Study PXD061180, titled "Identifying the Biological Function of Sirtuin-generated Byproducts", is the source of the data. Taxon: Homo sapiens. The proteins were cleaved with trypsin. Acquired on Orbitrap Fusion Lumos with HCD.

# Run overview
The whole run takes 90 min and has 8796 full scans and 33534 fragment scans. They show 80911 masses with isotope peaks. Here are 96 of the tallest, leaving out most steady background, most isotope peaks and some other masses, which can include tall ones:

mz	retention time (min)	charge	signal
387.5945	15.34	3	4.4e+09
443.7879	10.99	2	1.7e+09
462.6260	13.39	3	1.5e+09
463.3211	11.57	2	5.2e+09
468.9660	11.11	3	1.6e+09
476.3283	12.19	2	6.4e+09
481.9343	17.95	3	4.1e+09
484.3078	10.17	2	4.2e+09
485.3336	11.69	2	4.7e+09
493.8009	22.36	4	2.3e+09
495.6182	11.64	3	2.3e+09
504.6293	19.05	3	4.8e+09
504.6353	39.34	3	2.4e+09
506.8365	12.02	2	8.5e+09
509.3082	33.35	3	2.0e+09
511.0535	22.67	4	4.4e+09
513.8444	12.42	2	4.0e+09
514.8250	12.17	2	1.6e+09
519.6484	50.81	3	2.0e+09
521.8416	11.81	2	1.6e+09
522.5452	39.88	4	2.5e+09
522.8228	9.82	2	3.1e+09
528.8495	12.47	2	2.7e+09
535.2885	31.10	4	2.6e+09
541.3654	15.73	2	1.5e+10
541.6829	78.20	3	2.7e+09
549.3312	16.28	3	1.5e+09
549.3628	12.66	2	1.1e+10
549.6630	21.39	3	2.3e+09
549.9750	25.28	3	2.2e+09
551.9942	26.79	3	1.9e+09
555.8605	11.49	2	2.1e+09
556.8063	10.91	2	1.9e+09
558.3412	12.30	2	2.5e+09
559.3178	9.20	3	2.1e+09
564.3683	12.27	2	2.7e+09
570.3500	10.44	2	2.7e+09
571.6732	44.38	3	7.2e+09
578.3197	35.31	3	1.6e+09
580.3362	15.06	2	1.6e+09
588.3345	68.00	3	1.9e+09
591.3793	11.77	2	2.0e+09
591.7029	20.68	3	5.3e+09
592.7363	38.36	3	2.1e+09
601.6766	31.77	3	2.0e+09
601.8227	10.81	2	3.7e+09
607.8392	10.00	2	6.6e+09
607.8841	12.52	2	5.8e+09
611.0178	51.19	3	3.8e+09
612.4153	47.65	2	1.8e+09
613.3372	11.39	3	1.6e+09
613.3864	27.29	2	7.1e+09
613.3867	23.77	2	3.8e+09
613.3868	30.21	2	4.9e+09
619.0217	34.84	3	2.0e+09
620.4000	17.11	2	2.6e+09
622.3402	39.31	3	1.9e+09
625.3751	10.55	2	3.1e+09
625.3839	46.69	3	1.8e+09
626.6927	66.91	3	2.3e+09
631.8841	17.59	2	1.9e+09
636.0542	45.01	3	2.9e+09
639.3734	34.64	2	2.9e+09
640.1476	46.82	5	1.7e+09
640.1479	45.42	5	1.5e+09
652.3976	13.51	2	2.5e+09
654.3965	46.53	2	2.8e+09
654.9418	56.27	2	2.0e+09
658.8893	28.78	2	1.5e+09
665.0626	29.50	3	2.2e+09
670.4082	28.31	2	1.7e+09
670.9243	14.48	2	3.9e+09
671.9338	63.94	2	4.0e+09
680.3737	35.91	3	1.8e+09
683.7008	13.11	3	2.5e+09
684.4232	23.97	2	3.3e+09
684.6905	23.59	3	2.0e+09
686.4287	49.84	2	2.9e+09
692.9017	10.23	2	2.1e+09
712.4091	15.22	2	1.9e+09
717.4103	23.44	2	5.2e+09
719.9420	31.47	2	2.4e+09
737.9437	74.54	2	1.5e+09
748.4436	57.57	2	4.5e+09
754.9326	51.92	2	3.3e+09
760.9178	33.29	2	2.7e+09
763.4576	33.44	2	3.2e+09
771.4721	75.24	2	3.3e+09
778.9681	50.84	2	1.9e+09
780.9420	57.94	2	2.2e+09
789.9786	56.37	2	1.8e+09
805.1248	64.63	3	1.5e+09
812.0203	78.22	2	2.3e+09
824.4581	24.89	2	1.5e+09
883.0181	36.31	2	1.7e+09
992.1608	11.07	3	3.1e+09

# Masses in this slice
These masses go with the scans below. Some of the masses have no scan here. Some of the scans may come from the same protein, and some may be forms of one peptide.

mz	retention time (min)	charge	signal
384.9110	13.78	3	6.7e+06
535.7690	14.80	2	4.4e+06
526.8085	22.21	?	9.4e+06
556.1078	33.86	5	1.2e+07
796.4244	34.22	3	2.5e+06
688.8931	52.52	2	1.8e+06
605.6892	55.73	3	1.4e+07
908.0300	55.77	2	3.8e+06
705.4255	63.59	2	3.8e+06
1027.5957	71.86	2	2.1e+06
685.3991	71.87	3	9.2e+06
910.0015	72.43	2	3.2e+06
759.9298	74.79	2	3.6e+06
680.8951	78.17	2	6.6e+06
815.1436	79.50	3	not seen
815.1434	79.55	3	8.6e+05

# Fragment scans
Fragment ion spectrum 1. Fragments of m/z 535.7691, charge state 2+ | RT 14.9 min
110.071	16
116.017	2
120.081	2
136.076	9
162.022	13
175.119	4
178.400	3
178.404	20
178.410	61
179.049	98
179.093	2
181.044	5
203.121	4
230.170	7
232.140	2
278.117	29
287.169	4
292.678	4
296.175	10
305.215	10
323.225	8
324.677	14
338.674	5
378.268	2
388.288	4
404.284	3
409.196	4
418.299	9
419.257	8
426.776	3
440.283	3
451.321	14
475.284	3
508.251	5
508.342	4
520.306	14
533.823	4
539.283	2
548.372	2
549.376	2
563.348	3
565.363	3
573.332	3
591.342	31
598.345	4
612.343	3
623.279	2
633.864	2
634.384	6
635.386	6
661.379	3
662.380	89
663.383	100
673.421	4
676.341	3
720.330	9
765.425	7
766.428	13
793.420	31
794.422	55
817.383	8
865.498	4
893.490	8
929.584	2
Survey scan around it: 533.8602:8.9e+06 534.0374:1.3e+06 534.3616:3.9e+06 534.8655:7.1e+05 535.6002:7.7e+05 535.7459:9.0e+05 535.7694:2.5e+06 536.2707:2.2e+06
Fragment annotation: 179.05 (y1 +C[+57.0215]) | 278.12 (y2 +V) | 419.26 (b1 +[+304.2071]-N) | 520.31 (b2 +T) | 591.34 (b3 +A) | 662.38 (b4 +A) | 793.42 (b5 +M) | 573.33 (b3-H2O) | 563.35 (a3) | 634.38 (a4) | 765.43 (a5) | 305.22 (cleaved tag)
Leading candidate: [+304.2071]-NTAAMVC[+57.0215]
Confidence: 99%
Protein: Ribonucleoside-diphosphate reductase large subunit (RRM1, P23921)

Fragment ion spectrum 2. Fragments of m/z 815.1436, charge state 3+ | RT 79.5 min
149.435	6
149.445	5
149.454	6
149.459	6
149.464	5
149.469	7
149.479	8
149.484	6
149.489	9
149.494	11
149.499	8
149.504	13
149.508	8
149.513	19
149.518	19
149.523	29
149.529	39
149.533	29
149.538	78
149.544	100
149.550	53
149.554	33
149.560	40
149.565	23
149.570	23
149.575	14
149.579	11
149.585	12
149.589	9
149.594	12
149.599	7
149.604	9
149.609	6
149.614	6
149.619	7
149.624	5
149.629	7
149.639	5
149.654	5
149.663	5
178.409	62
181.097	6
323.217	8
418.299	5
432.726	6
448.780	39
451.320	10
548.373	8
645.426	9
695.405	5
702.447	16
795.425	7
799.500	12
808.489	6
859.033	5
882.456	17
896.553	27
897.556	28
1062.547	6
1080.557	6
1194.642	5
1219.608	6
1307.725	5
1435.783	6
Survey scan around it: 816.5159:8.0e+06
Fragment annotation: 451.32 (y1 +K[+304.2071]) | 548.37 (y2 +P) | 645.43 (y3 +P) | 323.22 (y3 2+) | 702.45 (y4 +G) | 799.50 (y5 +P) | 896.55 (y6 +P) | 448.78 (y6 2+) | 418.30 (b1 +[+304.2071]-I) | 795.43 (b4 +M[+15.9949]ET) | 882.46 (b5 +S) | 1080.56 (b7 +PT) | 1062.55 (b7-H2O) | 897.56 (y6 isotope)
Leading candidate: [+304.2071]-IM[+15.9949]ETSPTLLQIPPGPPK[+304.2071]
Confidence: 99%
Protein: Rab11 family-interacting protein 5 (RAB11FIP5, Q9BXF6)

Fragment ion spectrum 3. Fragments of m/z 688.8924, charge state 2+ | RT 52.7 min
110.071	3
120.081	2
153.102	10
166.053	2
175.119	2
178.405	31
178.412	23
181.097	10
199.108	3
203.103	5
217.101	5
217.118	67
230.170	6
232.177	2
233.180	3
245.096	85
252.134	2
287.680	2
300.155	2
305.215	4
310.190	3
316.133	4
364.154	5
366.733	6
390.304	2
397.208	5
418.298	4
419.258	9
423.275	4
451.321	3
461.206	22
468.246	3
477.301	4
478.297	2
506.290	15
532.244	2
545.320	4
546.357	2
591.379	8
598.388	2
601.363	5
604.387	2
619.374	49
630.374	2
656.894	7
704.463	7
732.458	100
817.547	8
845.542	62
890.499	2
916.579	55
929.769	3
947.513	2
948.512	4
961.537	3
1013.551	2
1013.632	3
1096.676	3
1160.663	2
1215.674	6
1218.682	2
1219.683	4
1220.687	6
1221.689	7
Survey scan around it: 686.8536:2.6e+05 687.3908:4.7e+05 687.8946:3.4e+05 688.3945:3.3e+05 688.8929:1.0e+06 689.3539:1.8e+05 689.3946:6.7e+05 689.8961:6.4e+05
Fragment annotation: 217.12 (y2 +PT) | 364.15 (y3 +M[+15.9949]) | 461.21 (y4 +P) | 532.24 (y5 +A) | 419.26 (b1 +[+304.2071]-N) | 506.29 (b2 +S) | 619.37 (b3 +L) | 732.46 (b4 +L) | 845.54 (b5 +I) | 916.58 (b6 +A) | 1013.63 (b7 +P) | 1160.66 (b8 +M[+15.9949]) | 199.11 (y2-H2O) | 300.16 (y3-CH4SO) | 397.21 (y4-CH4SO) | 468.25 (y5-CH4SO) | 601.36 (b3-H2O) | 1096.68 (b8-CH4SO) | 478.30 (a2) | 591.38 (a3) | 704.46 (a4) | 817.55 (a5) | 656.89 (p-CH4SO 2+) | 217.10 (internal-PM[+15.9949]-CO) | 245.10 (internal-PM[+15.9949]) | 316.13 (internal-APM[+15.9949]) | 305.22 (cleaved tag)
Leading candidate: [+304.2071]-NSLLIAPM[+15.9949]PT
Confidence: 99%
Protein: Ribonucleoside-diphosphate reductase large subunit (RRM1, P23921)

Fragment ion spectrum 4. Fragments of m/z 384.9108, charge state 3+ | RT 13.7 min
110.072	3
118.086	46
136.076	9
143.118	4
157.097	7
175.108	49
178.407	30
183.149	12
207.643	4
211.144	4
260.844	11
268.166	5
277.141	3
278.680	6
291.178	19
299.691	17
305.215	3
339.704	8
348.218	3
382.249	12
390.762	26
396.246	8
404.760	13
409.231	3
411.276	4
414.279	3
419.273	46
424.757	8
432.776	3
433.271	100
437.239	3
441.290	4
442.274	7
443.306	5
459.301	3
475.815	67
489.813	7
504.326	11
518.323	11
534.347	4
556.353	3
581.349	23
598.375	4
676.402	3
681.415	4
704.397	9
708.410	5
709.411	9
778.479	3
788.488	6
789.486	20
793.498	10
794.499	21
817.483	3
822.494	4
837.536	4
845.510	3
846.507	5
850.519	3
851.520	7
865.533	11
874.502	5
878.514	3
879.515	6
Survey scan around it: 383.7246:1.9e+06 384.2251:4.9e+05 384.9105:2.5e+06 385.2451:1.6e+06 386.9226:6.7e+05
Fragment annotation: 118.09 (y1 +V) | 175.11 (y2 +G) | 442.27 (b1 +[+304.2071]-H) | 598.38 (b2 +R) | 299.69 (b2 2+) | 348.22 (b3 2+ +P) | 404.76 (b4 2+ +I) | 865.53 (b5 +G) | 433.27 (b5 2+) | 489.81 (b6 2+ +I) | 518.32 (b7 2+ +G) | 157.10 (y2-H2O) | 581.35 (b2-NH3) | 291.18 (b2-NH3 2+) | 339.70 (b3-NH3 2+) | 396.25 (b4-NH3 2+) | 424.76 (b5-NH3 2+) | 414.28 (a1) | 837.54 (a5) | 183.15 (internal-PI-CO) | 211.14 (internal-PI) | 268.17 (internal-PIG) | 110.07 (H immonium) | 305.22 (cleaved tag)
Leading candidate: [+304.2071]-HRPIGIGV
Confidence: 99%
Protein: Ribonucleoside-diphosphate reductase large subunit (RRM1, P23921)

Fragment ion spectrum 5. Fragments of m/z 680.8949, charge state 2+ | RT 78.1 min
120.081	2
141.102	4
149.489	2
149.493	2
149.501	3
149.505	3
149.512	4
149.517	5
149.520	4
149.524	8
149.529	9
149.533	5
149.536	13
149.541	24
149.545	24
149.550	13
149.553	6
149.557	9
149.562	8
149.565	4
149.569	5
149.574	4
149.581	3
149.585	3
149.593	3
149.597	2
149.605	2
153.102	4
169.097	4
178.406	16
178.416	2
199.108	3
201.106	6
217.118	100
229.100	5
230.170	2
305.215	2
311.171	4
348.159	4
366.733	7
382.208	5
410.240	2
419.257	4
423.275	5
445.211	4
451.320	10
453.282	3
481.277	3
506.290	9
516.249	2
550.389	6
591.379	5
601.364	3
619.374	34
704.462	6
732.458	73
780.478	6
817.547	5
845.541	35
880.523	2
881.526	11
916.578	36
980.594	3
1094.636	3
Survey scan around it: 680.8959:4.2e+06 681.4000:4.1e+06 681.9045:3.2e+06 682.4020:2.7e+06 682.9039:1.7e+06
Relative to scan 3, this peptide measures about 15.99 Da lighter. Shared peaks include that scan's b1, b2, b3, b4, b5, b6 and y2. Moved by the same mass: that scan's y3 to 348.16, y4 to 445.21, y5 to 516.25.
Fragment annotation: 217.12 (y2 +PT) | 348.16 (y3 +M) | 445.21 (y4 +P) | 516.25 (y5 +A) | 419.26 (b1 +[+304.2071]-N) | 506.29 (b2 +S) | 619.37 (b3 +L) | 732.46 (b4 +L) | 845.54 (b5 +I) | 916.58 (b6 +A) | 199.11 (y2-H2O) | 601.36 (b3-H2O) | 591.38 (a3) | 704.46 (a4) | 817.55 (a5) | 141.10 (internal-AP-CO) | 169.10 (internal-AP) | 201.11 (internal-PM-CO) | 229.10 (internal-PM) | 305.22 (cleaved tag)
Leading candidate: [+304.2071]-NSLLIAPMPT
Confidence: 99%
Protein: Ribonucleoside-diphosphate reductase large subunit (RRM1, P23921)

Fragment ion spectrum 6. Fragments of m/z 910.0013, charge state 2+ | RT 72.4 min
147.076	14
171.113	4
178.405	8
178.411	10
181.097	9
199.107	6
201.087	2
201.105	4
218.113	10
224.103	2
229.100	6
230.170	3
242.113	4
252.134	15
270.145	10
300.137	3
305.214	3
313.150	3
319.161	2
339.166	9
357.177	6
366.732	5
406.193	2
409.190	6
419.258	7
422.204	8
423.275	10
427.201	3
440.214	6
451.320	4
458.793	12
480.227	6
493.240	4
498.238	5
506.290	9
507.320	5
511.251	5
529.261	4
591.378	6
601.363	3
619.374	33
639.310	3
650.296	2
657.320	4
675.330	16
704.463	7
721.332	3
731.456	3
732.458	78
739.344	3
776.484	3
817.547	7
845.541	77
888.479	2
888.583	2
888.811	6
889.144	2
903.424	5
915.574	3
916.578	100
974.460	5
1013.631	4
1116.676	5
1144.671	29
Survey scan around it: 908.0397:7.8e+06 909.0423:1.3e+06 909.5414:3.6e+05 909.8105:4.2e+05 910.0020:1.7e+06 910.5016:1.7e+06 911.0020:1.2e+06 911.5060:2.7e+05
Relative to scan 5, this peptide measures about 458.21 Da heavier. The peaks in common include scan 5's b1, b2, b3, b4, b5 and b6. Moved by the same mass: that scan's y2 to 675.33 (y7 here), y4 to 903.42 (y9 here), y5 to 974.46 (y10 here).
Fragment annotation: 147.08 (y1 +Q) | 218.11 (y2 +A) | 319.16 (y3 +T) | 406.19 (y4 +S) | 675.33 (y7 +PTA) | 903.42 (y9 +PM) | 974.46 (y10 +A) | 419.26 (b1 +[+304.2071]-N) | 506.29 (b2 +S) | 619.37 (b3 +L) | 732.46 (b4 +L) | 845.54 (b5 +I) | 916.58 (b6 +A) | 1013.63 (b7 +P) | 1144.67 (b8 +M) | 201.09 (y2-NH3) | 657.32 (y7-H2O) | 601.36 (b3-H2O) | 591.38 (a3) | 704.46 (a4) | 817.55 (a5) | 888.58 (a6) | 1116.68 (a8) | 171.11 (internal-PT-CO) | 181.10 (internal-PT-H2O) | 199.11 (internal-PT) | 201.11 (internal-PM-CO) | 229.10 (internal-PM) | 252.13 (internal-PTA-H2O) | 270.15 (internal-PTA) | 300.14 (internal-APM) | 357.18 (internal-PTAS) | 427.20 (internal-PMPT) | 498.24 (internal-PMPTA) | 529.26 (internal-PTASTA) | 305.21 (cleaved tag)
Leading candidate: [+304.2071]-NSLLIAPMPTASTAQ
Confidence: 99%
Protein: Ribonucleoside-diphosphate reductase large subunit (RRM1, P23921)

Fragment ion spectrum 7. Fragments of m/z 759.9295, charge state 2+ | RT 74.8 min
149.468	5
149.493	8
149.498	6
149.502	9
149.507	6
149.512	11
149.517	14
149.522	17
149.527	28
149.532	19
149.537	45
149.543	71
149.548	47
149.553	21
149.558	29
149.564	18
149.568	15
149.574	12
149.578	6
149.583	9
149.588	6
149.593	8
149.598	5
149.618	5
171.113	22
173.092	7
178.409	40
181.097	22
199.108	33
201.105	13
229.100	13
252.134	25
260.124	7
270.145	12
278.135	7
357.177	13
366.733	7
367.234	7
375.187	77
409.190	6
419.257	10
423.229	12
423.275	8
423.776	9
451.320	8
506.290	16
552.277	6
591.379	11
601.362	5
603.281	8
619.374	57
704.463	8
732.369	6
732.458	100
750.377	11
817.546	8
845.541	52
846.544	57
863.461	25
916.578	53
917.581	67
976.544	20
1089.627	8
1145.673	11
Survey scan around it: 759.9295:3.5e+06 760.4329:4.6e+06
Compared with scan 5, this peptide measures about 158.07 Da heavier. Shared peaks include that scan's b1, b2, b3, b4, b5 and b6. Shifted by that mass: that scan's y2 to 375.19 (y4 here), y4 to 603.28 (y6 here).
Fragment annotation: 278.14 (y3 +TAS) | 375.19 (y4 +P) | 603.28 (y6 +PM) | 419.26 (b1 +[+304.2071]-N) | 506.29 (b2 +S) | 619.37 (b3 +L) | 732.46 (b4 +L) | 845.54 (b5 +I) | 916.58 (b6 +A) | 260.12 (y3-H2O) | 357.18 (y4-H2O) | 601.36 (b3-H2O) | 591.38 (a3) | 704.46 (a4) | 817.55 (a5) | 252.13 (internal-PTA-H2O) | 270.15 (internal-PTA)
Leading candidate: [+304.2071]-NSLLIAPMPTAS
Confidence: 99%
Protein: Ribonucleoside-diphosphate reductase large subunit (RRM1, P23921)

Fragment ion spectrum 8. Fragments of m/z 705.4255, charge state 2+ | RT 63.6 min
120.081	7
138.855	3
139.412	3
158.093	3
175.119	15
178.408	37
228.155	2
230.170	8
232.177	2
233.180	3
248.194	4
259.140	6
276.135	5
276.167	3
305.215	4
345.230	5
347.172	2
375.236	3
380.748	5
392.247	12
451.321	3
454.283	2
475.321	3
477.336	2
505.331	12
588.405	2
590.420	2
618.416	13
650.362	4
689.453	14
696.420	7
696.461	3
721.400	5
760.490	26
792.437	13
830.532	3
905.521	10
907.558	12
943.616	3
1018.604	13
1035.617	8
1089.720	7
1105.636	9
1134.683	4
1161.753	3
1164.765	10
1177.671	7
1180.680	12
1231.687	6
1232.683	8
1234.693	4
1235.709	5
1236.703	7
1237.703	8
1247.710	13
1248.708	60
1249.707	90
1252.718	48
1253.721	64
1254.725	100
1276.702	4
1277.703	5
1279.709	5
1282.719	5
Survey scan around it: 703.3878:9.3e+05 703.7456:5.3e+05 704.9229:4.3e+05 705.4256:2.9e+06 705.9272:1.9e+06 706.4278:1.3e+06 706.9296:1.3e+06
Fragment annotation: 175.12 (y1 +R) | 276.17 (y2 +T) | 375.24 (y3 +V) | 650.36 (y5 +FQ) | 721.40 (y6 +A) | 792.44 (y7 +A) | 905.52 (y8 +I) | 1018.60 (y9 +L) | 392.25 (b1 +[+304.2071]-S) | 505.33 (b2 +L) | 618.42 (b3 +I) | 689.45 (b4 +A) | 760.49 (b5 +A) | 907.56 (b6 +F) | 1035.62 (b7 +Q) | 1134.68 (b8 +V) | 158.09 (y1-NH3) | 259.14 (y2-NH3) | 477.34 (a2) | 590.42 (a3) | 696.42 (p-H2O 2+) | 347.17 (internal-AFQ) | 120.08 (F immonium) | 305.22 (cleaved tag)
Leading candidate: [+304.2071]-SLIAAFQVTR
Confidence: 99%
Protein: Replication factor C subunit 5 (RFC5, P40937)

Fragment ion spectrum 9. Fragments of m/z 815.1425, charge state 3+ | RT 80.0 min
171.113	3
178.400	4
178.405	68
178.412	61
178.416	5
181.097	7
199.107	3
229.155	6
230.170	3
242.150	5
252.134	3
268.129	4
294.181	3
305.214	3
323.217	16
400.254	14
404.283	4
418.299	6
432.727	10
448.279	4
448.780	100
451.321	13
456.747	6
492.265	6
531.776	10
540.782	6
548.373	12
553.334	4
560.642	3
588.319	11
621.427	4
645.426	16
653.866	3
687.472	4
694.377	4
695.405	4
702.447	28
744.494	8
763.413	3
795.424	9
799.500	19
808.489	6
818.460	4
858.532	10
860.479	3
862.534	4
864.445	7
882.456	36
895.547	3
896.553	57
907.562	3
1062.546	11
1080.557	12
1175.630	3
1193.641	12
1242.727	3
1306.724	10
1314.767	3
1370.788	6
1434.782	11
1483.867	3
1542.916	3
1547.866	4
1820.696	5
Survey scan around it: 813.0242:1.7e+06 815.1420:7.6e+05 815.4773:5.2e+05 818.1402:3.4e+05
Same precursor as scan 2 and at about the same time. Shared peaks include scan 2's y1, y2, y3, y3 2+, y4, y5, y6 and y6 2+.
Fragment annotation: 451.32 (y1 +K[+304.2071]) | 548.37 (y2 +P) | 645.43 (y3 +P) | 323.22 (y3 2+) | 702.45 (y4 +G) | 799.50 (y5 +P) | 400.25 (y5 2+) | 896.55 (y6 +P) | 448.78 (y6 2+) | 418.30 (b1 +[+304.2071]-I) | 694.38 (b3 +M[+15.9949]E) | 795.42 (b4 +T) | 882.46 (b5 +S) | 1080.56 (b7 +PT) | 1193.64 (b8 +L) | 1306.72 (b9 +L) | 1434.78 (b10 +Q) | 1547.87 (b11 +I) | 818.46 (b5-CH4SO) | 864.45 (b5-H2O) | 1062.55 (b7-H2O) | 1175.63 (b8-H2O) | 1242.73 (b9-CH4SO) | 1370.79 (b10-CH4SO) | 1483.87 (b11-CH4SO) | 171.11 (internal-PT-CO) | 181.10 (internal-PT-H2O) | 199.11 (internal-PT) | 242.15 (internal-LQ) | 252.13 (internal-PPG) | 553.33 (internal-PTLLQ) | 305.21 (cleaved tag)
Leading candidate: [+304.2071]-IM[+15.9949]ETSPTLLQIPPGPPK[+304.2071]
Confidence: 99%
Protein: Rab11 family-interacting protein 5 (RAB11FIP5, Q9BXF6)

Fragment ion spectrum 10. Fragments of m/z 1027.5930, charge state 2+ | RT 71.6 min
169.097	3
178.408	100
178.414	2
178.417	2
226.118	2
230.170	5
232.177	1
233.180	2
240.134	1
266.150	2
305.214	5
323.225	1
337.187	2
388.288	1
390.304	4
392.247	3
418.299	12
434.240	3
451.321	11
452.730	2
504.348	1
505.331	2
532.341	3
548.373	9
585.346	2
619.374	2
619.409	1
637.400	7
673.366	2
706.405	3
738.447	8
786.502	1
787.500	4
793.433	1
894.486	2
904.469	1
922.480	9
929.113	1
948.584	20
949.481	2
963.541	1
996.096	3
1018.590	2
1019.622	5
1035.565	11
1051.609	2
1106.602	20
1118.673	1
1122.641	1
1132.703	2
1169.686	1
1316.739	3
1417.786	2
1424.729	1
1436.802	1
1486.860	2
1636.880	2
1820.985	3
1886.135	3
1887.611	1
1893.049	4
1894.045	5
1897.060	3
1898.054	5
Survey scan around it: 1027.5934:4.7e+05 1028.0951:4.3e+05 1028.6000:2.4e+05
Fragment annotation: 451.32 (y1 +K[+304.2071]) | 637.40 (y2 +W) | 738.45 (y3 +T) | 948.58 (y5 +PI) | 1019.62 (y6 +A) | 1132.70 (y7 +L) | 1636.88 (y12) | 418.30 (b1 +[+304.2071]-L) | 532.34 (b2 +N) | 619.37 (b3 +S) | 706.41 (b4 +S) | 793.43 (b5 +S) | 922.48 (b6 +E) | 1035.57 (b7 +L) | 1106.60 (b8 +A) | 1316.74 (b10 +PI) | 1417.79 (b11 +T) | 904.47 (b6-H2O) | 390.30 (a1) | 504.35 (a2) | 894.49 (a6) | 1018.59 (p-H2O 2+) | 305.21 (cleaved tag)
Leading candidate: [+304.2071]-LNSSSELAPITWK[+304.2071]
Confidence: 99%
Protein: Glycine dehydrogenase (decarboxylating), mitochondrial (GLDC, P23378)

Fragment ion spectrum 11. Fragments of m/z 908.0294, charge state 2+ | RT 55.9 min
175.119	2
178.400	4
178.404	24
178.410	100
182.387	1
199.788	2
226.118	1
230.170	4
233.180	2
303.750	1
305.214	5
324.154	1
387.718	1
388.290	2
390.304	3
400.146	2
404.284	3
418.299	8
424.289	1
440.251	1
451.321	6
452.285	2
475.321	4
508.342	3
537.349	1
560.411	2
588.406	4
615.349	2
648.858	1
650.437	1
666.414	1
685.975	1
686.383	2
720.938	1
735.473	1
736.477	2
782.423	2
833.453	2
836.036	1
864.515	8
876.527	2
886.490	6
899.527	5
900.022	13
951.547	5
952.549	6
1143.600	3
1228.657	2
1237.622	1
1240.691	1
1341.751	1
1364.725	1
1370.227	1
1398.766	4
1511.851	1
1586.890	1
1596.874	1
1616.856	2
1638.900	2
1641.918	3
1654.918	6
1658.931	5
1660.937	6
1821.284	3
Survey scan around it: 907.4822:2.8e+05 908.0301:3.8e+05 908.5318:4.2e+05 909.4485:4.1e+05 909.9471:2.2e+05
Fragment annotation: 451.32 (y1 +K[+304.2071]) | 508.34 (y2 +G) | 666.41 (y4 +GT) | 418.30 (b1 +[+304.2071]-I) | 475.32 (b2 +G) | 588.41 (b3 +I) | 735.47 (b4 +F) | 864.52 (b5 +E) | 951.55 (b6 +S) | 390.30 (a1) | 560.41 (a3) | 899.53 (p-NH3 2+) | 305.21 (cleaved tag)
Leading candidate: [+304.2071]-IGIFESPTGTGK[+304.2071]
Confidence: 99%
Protein: ATP-dependent DNA helicase DDX11 (DDX11, Q96FC9) (or a close relative)

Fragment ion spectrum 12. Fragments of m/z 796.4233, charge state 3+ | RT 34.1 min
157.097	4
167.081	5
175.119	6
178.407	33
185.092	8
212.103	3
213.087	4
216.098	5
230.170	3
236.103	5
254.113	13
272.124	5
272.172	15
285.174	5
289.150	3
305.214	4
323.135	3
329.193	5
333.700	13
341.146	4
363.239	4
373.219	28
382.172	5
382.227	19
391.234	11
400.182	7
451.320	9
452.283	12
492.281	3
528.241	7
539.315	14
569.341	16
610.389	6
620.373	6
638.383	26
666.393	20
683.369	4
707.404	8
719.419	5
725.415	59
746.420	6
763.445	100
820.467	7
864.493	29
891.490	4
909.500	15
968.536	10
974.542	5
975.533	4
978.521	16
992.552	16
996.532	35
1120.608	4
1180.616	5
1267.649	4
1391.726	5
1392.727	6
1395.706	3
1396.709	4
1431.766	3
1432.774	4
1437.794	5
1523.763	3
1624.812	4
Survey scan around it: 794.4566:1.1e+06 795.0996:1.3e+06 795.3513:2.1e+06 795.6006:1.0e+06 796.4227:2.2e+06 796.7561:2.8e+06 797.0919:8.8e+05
Fragment annotation: 175.12 (y1 +R) | 272.17 (y2 +P) | 373.22 (y3 +T) | 569.34 (y5 +PV) | 285.17 (y5 2+) | 666.39 (y6 +P) | 333.70 (y6 2+) | 763.45 (y7 +P) | 382.23 (y7 2+) | 864.49 (y8 +T) | 992.55 (y9 +Q) | 1120.61 (y10 +Q) | 1391.73 (y13 +PSS) | 452.28 (b1 +[+304.2071]-F) | 539.32 (b2 +S) | 638.38 (b3 +V) | 725.42 (b4 +S) | 909.50 (b6 +PS) | 996.53 (b7 +S) | 1180.62 (b9 +PS) | 1267.65 (b10 +S) | 1395.71 (b11 +Q) | 1523.76 (b12 +Q) | 1624.81 (b13 +T) | 746.42 (y7-NH3) | 974.54 (y9-H2O) | 975.53 (y9-NH3) | 620.37 (b3-H2O) | 707.40 (b4-H2O) | 891.49 (b6-H2O) | 978.52 (b7-H2O) | 610.39 (a3) | 968.54 (a7) | 157.10 (internal-SP-CO) | 167.08 (internal-SP-H2O) | 185.09 (internal-SP) | 216.10 (internal-SQ) | 254.11 (internal-SPS-H2O) | 272.12 (internal-SPS) | 391.23 (internal-PPPV) | 400.18 (internal-PSSQ) | 492.28 (internal-PPPVT) | 528.24 (internal-PSSQQ) | 305.21 (cleaved tag) | 1392.73 (y13 isotope) | 1396.71 (b11 isotope)
Leading candidate: [+304.2071]-FSVSPSSPSSQQTPPPVTPR
Confidence: 99%
Protein: Dedicator of cytokinesis protein 1 (DOCK1, Q14185)

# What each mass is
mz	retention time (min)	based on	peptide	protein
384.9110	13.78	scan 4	[+304.2071]-HRPIGIGV	RRM1
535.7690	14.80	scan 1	[+304.2071]-NTAAMVC[+57.0215]	RRM1
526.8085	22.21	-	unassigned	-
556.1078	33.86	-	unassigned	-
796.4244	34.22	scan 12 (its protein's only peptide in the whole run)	[+304.2071]-FSVSPSSPSSQQTPPPVTPR	DOCK1 (rests on one peptide)
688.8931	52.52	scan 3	[+304.2071]-NSLLIAPM[+15.9949]PT	RRM1
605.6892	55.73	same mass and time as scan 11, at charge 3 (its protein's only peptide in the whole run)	[+304.2071]-IGIFESPTGTGK[+304.2071]	DDX11 (or a close relative) (rests on one peptide)
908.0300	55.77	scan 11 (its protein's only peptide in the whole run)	[+304.2071]-IGIFESPTGTGK[+304.2071]	DDX11 (or a close relative) (rests on one peptide)
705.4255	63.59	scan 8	[+304.2071]-SLIAAFQVTR	RFC5
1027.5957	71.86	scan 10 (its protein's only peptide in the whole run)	[+304.2071]-LNSSSELAPITWK[+304.2071]	GLDC (rests on one peptide)
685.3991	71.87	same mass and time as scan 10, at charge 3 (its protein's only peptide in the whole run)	[+304.2071]-LNSSSELAPITWK[+304.2071]	GLDC (rests on one peptide)
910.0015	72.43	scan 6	[+304.2071]-NSLLIAPMPTASTAQ	RRM1
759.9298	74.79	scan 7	[+304.2071]-NSLLIAPMPTAS	RRM1
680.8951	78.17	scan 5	[+304.2071]-NSLLIAPMPT	RRM1
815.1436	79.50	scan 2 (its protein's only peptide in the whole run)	[+304.2071]-IM[+15.9949]ETSPTLLQIPPGPPK[+304.2071]	RAB11FIP5 (rests on one peptide)
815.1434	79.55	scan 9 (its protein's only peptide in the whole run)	[+304.2071]-IM[+15.9949]ETSPTLLQIPPGPPK[+304.2071]	RAB11FIP5 (rests on one peptide)

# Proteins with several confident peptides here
- Scans 1, 3, 4, 5, 6 and 7: 5 peptides of Ribonucleoside-diphosphate reductase large subunit (RRM1, P23921). These scans cover residues 498-505, 595-609 and 773-779 of its 792 residues.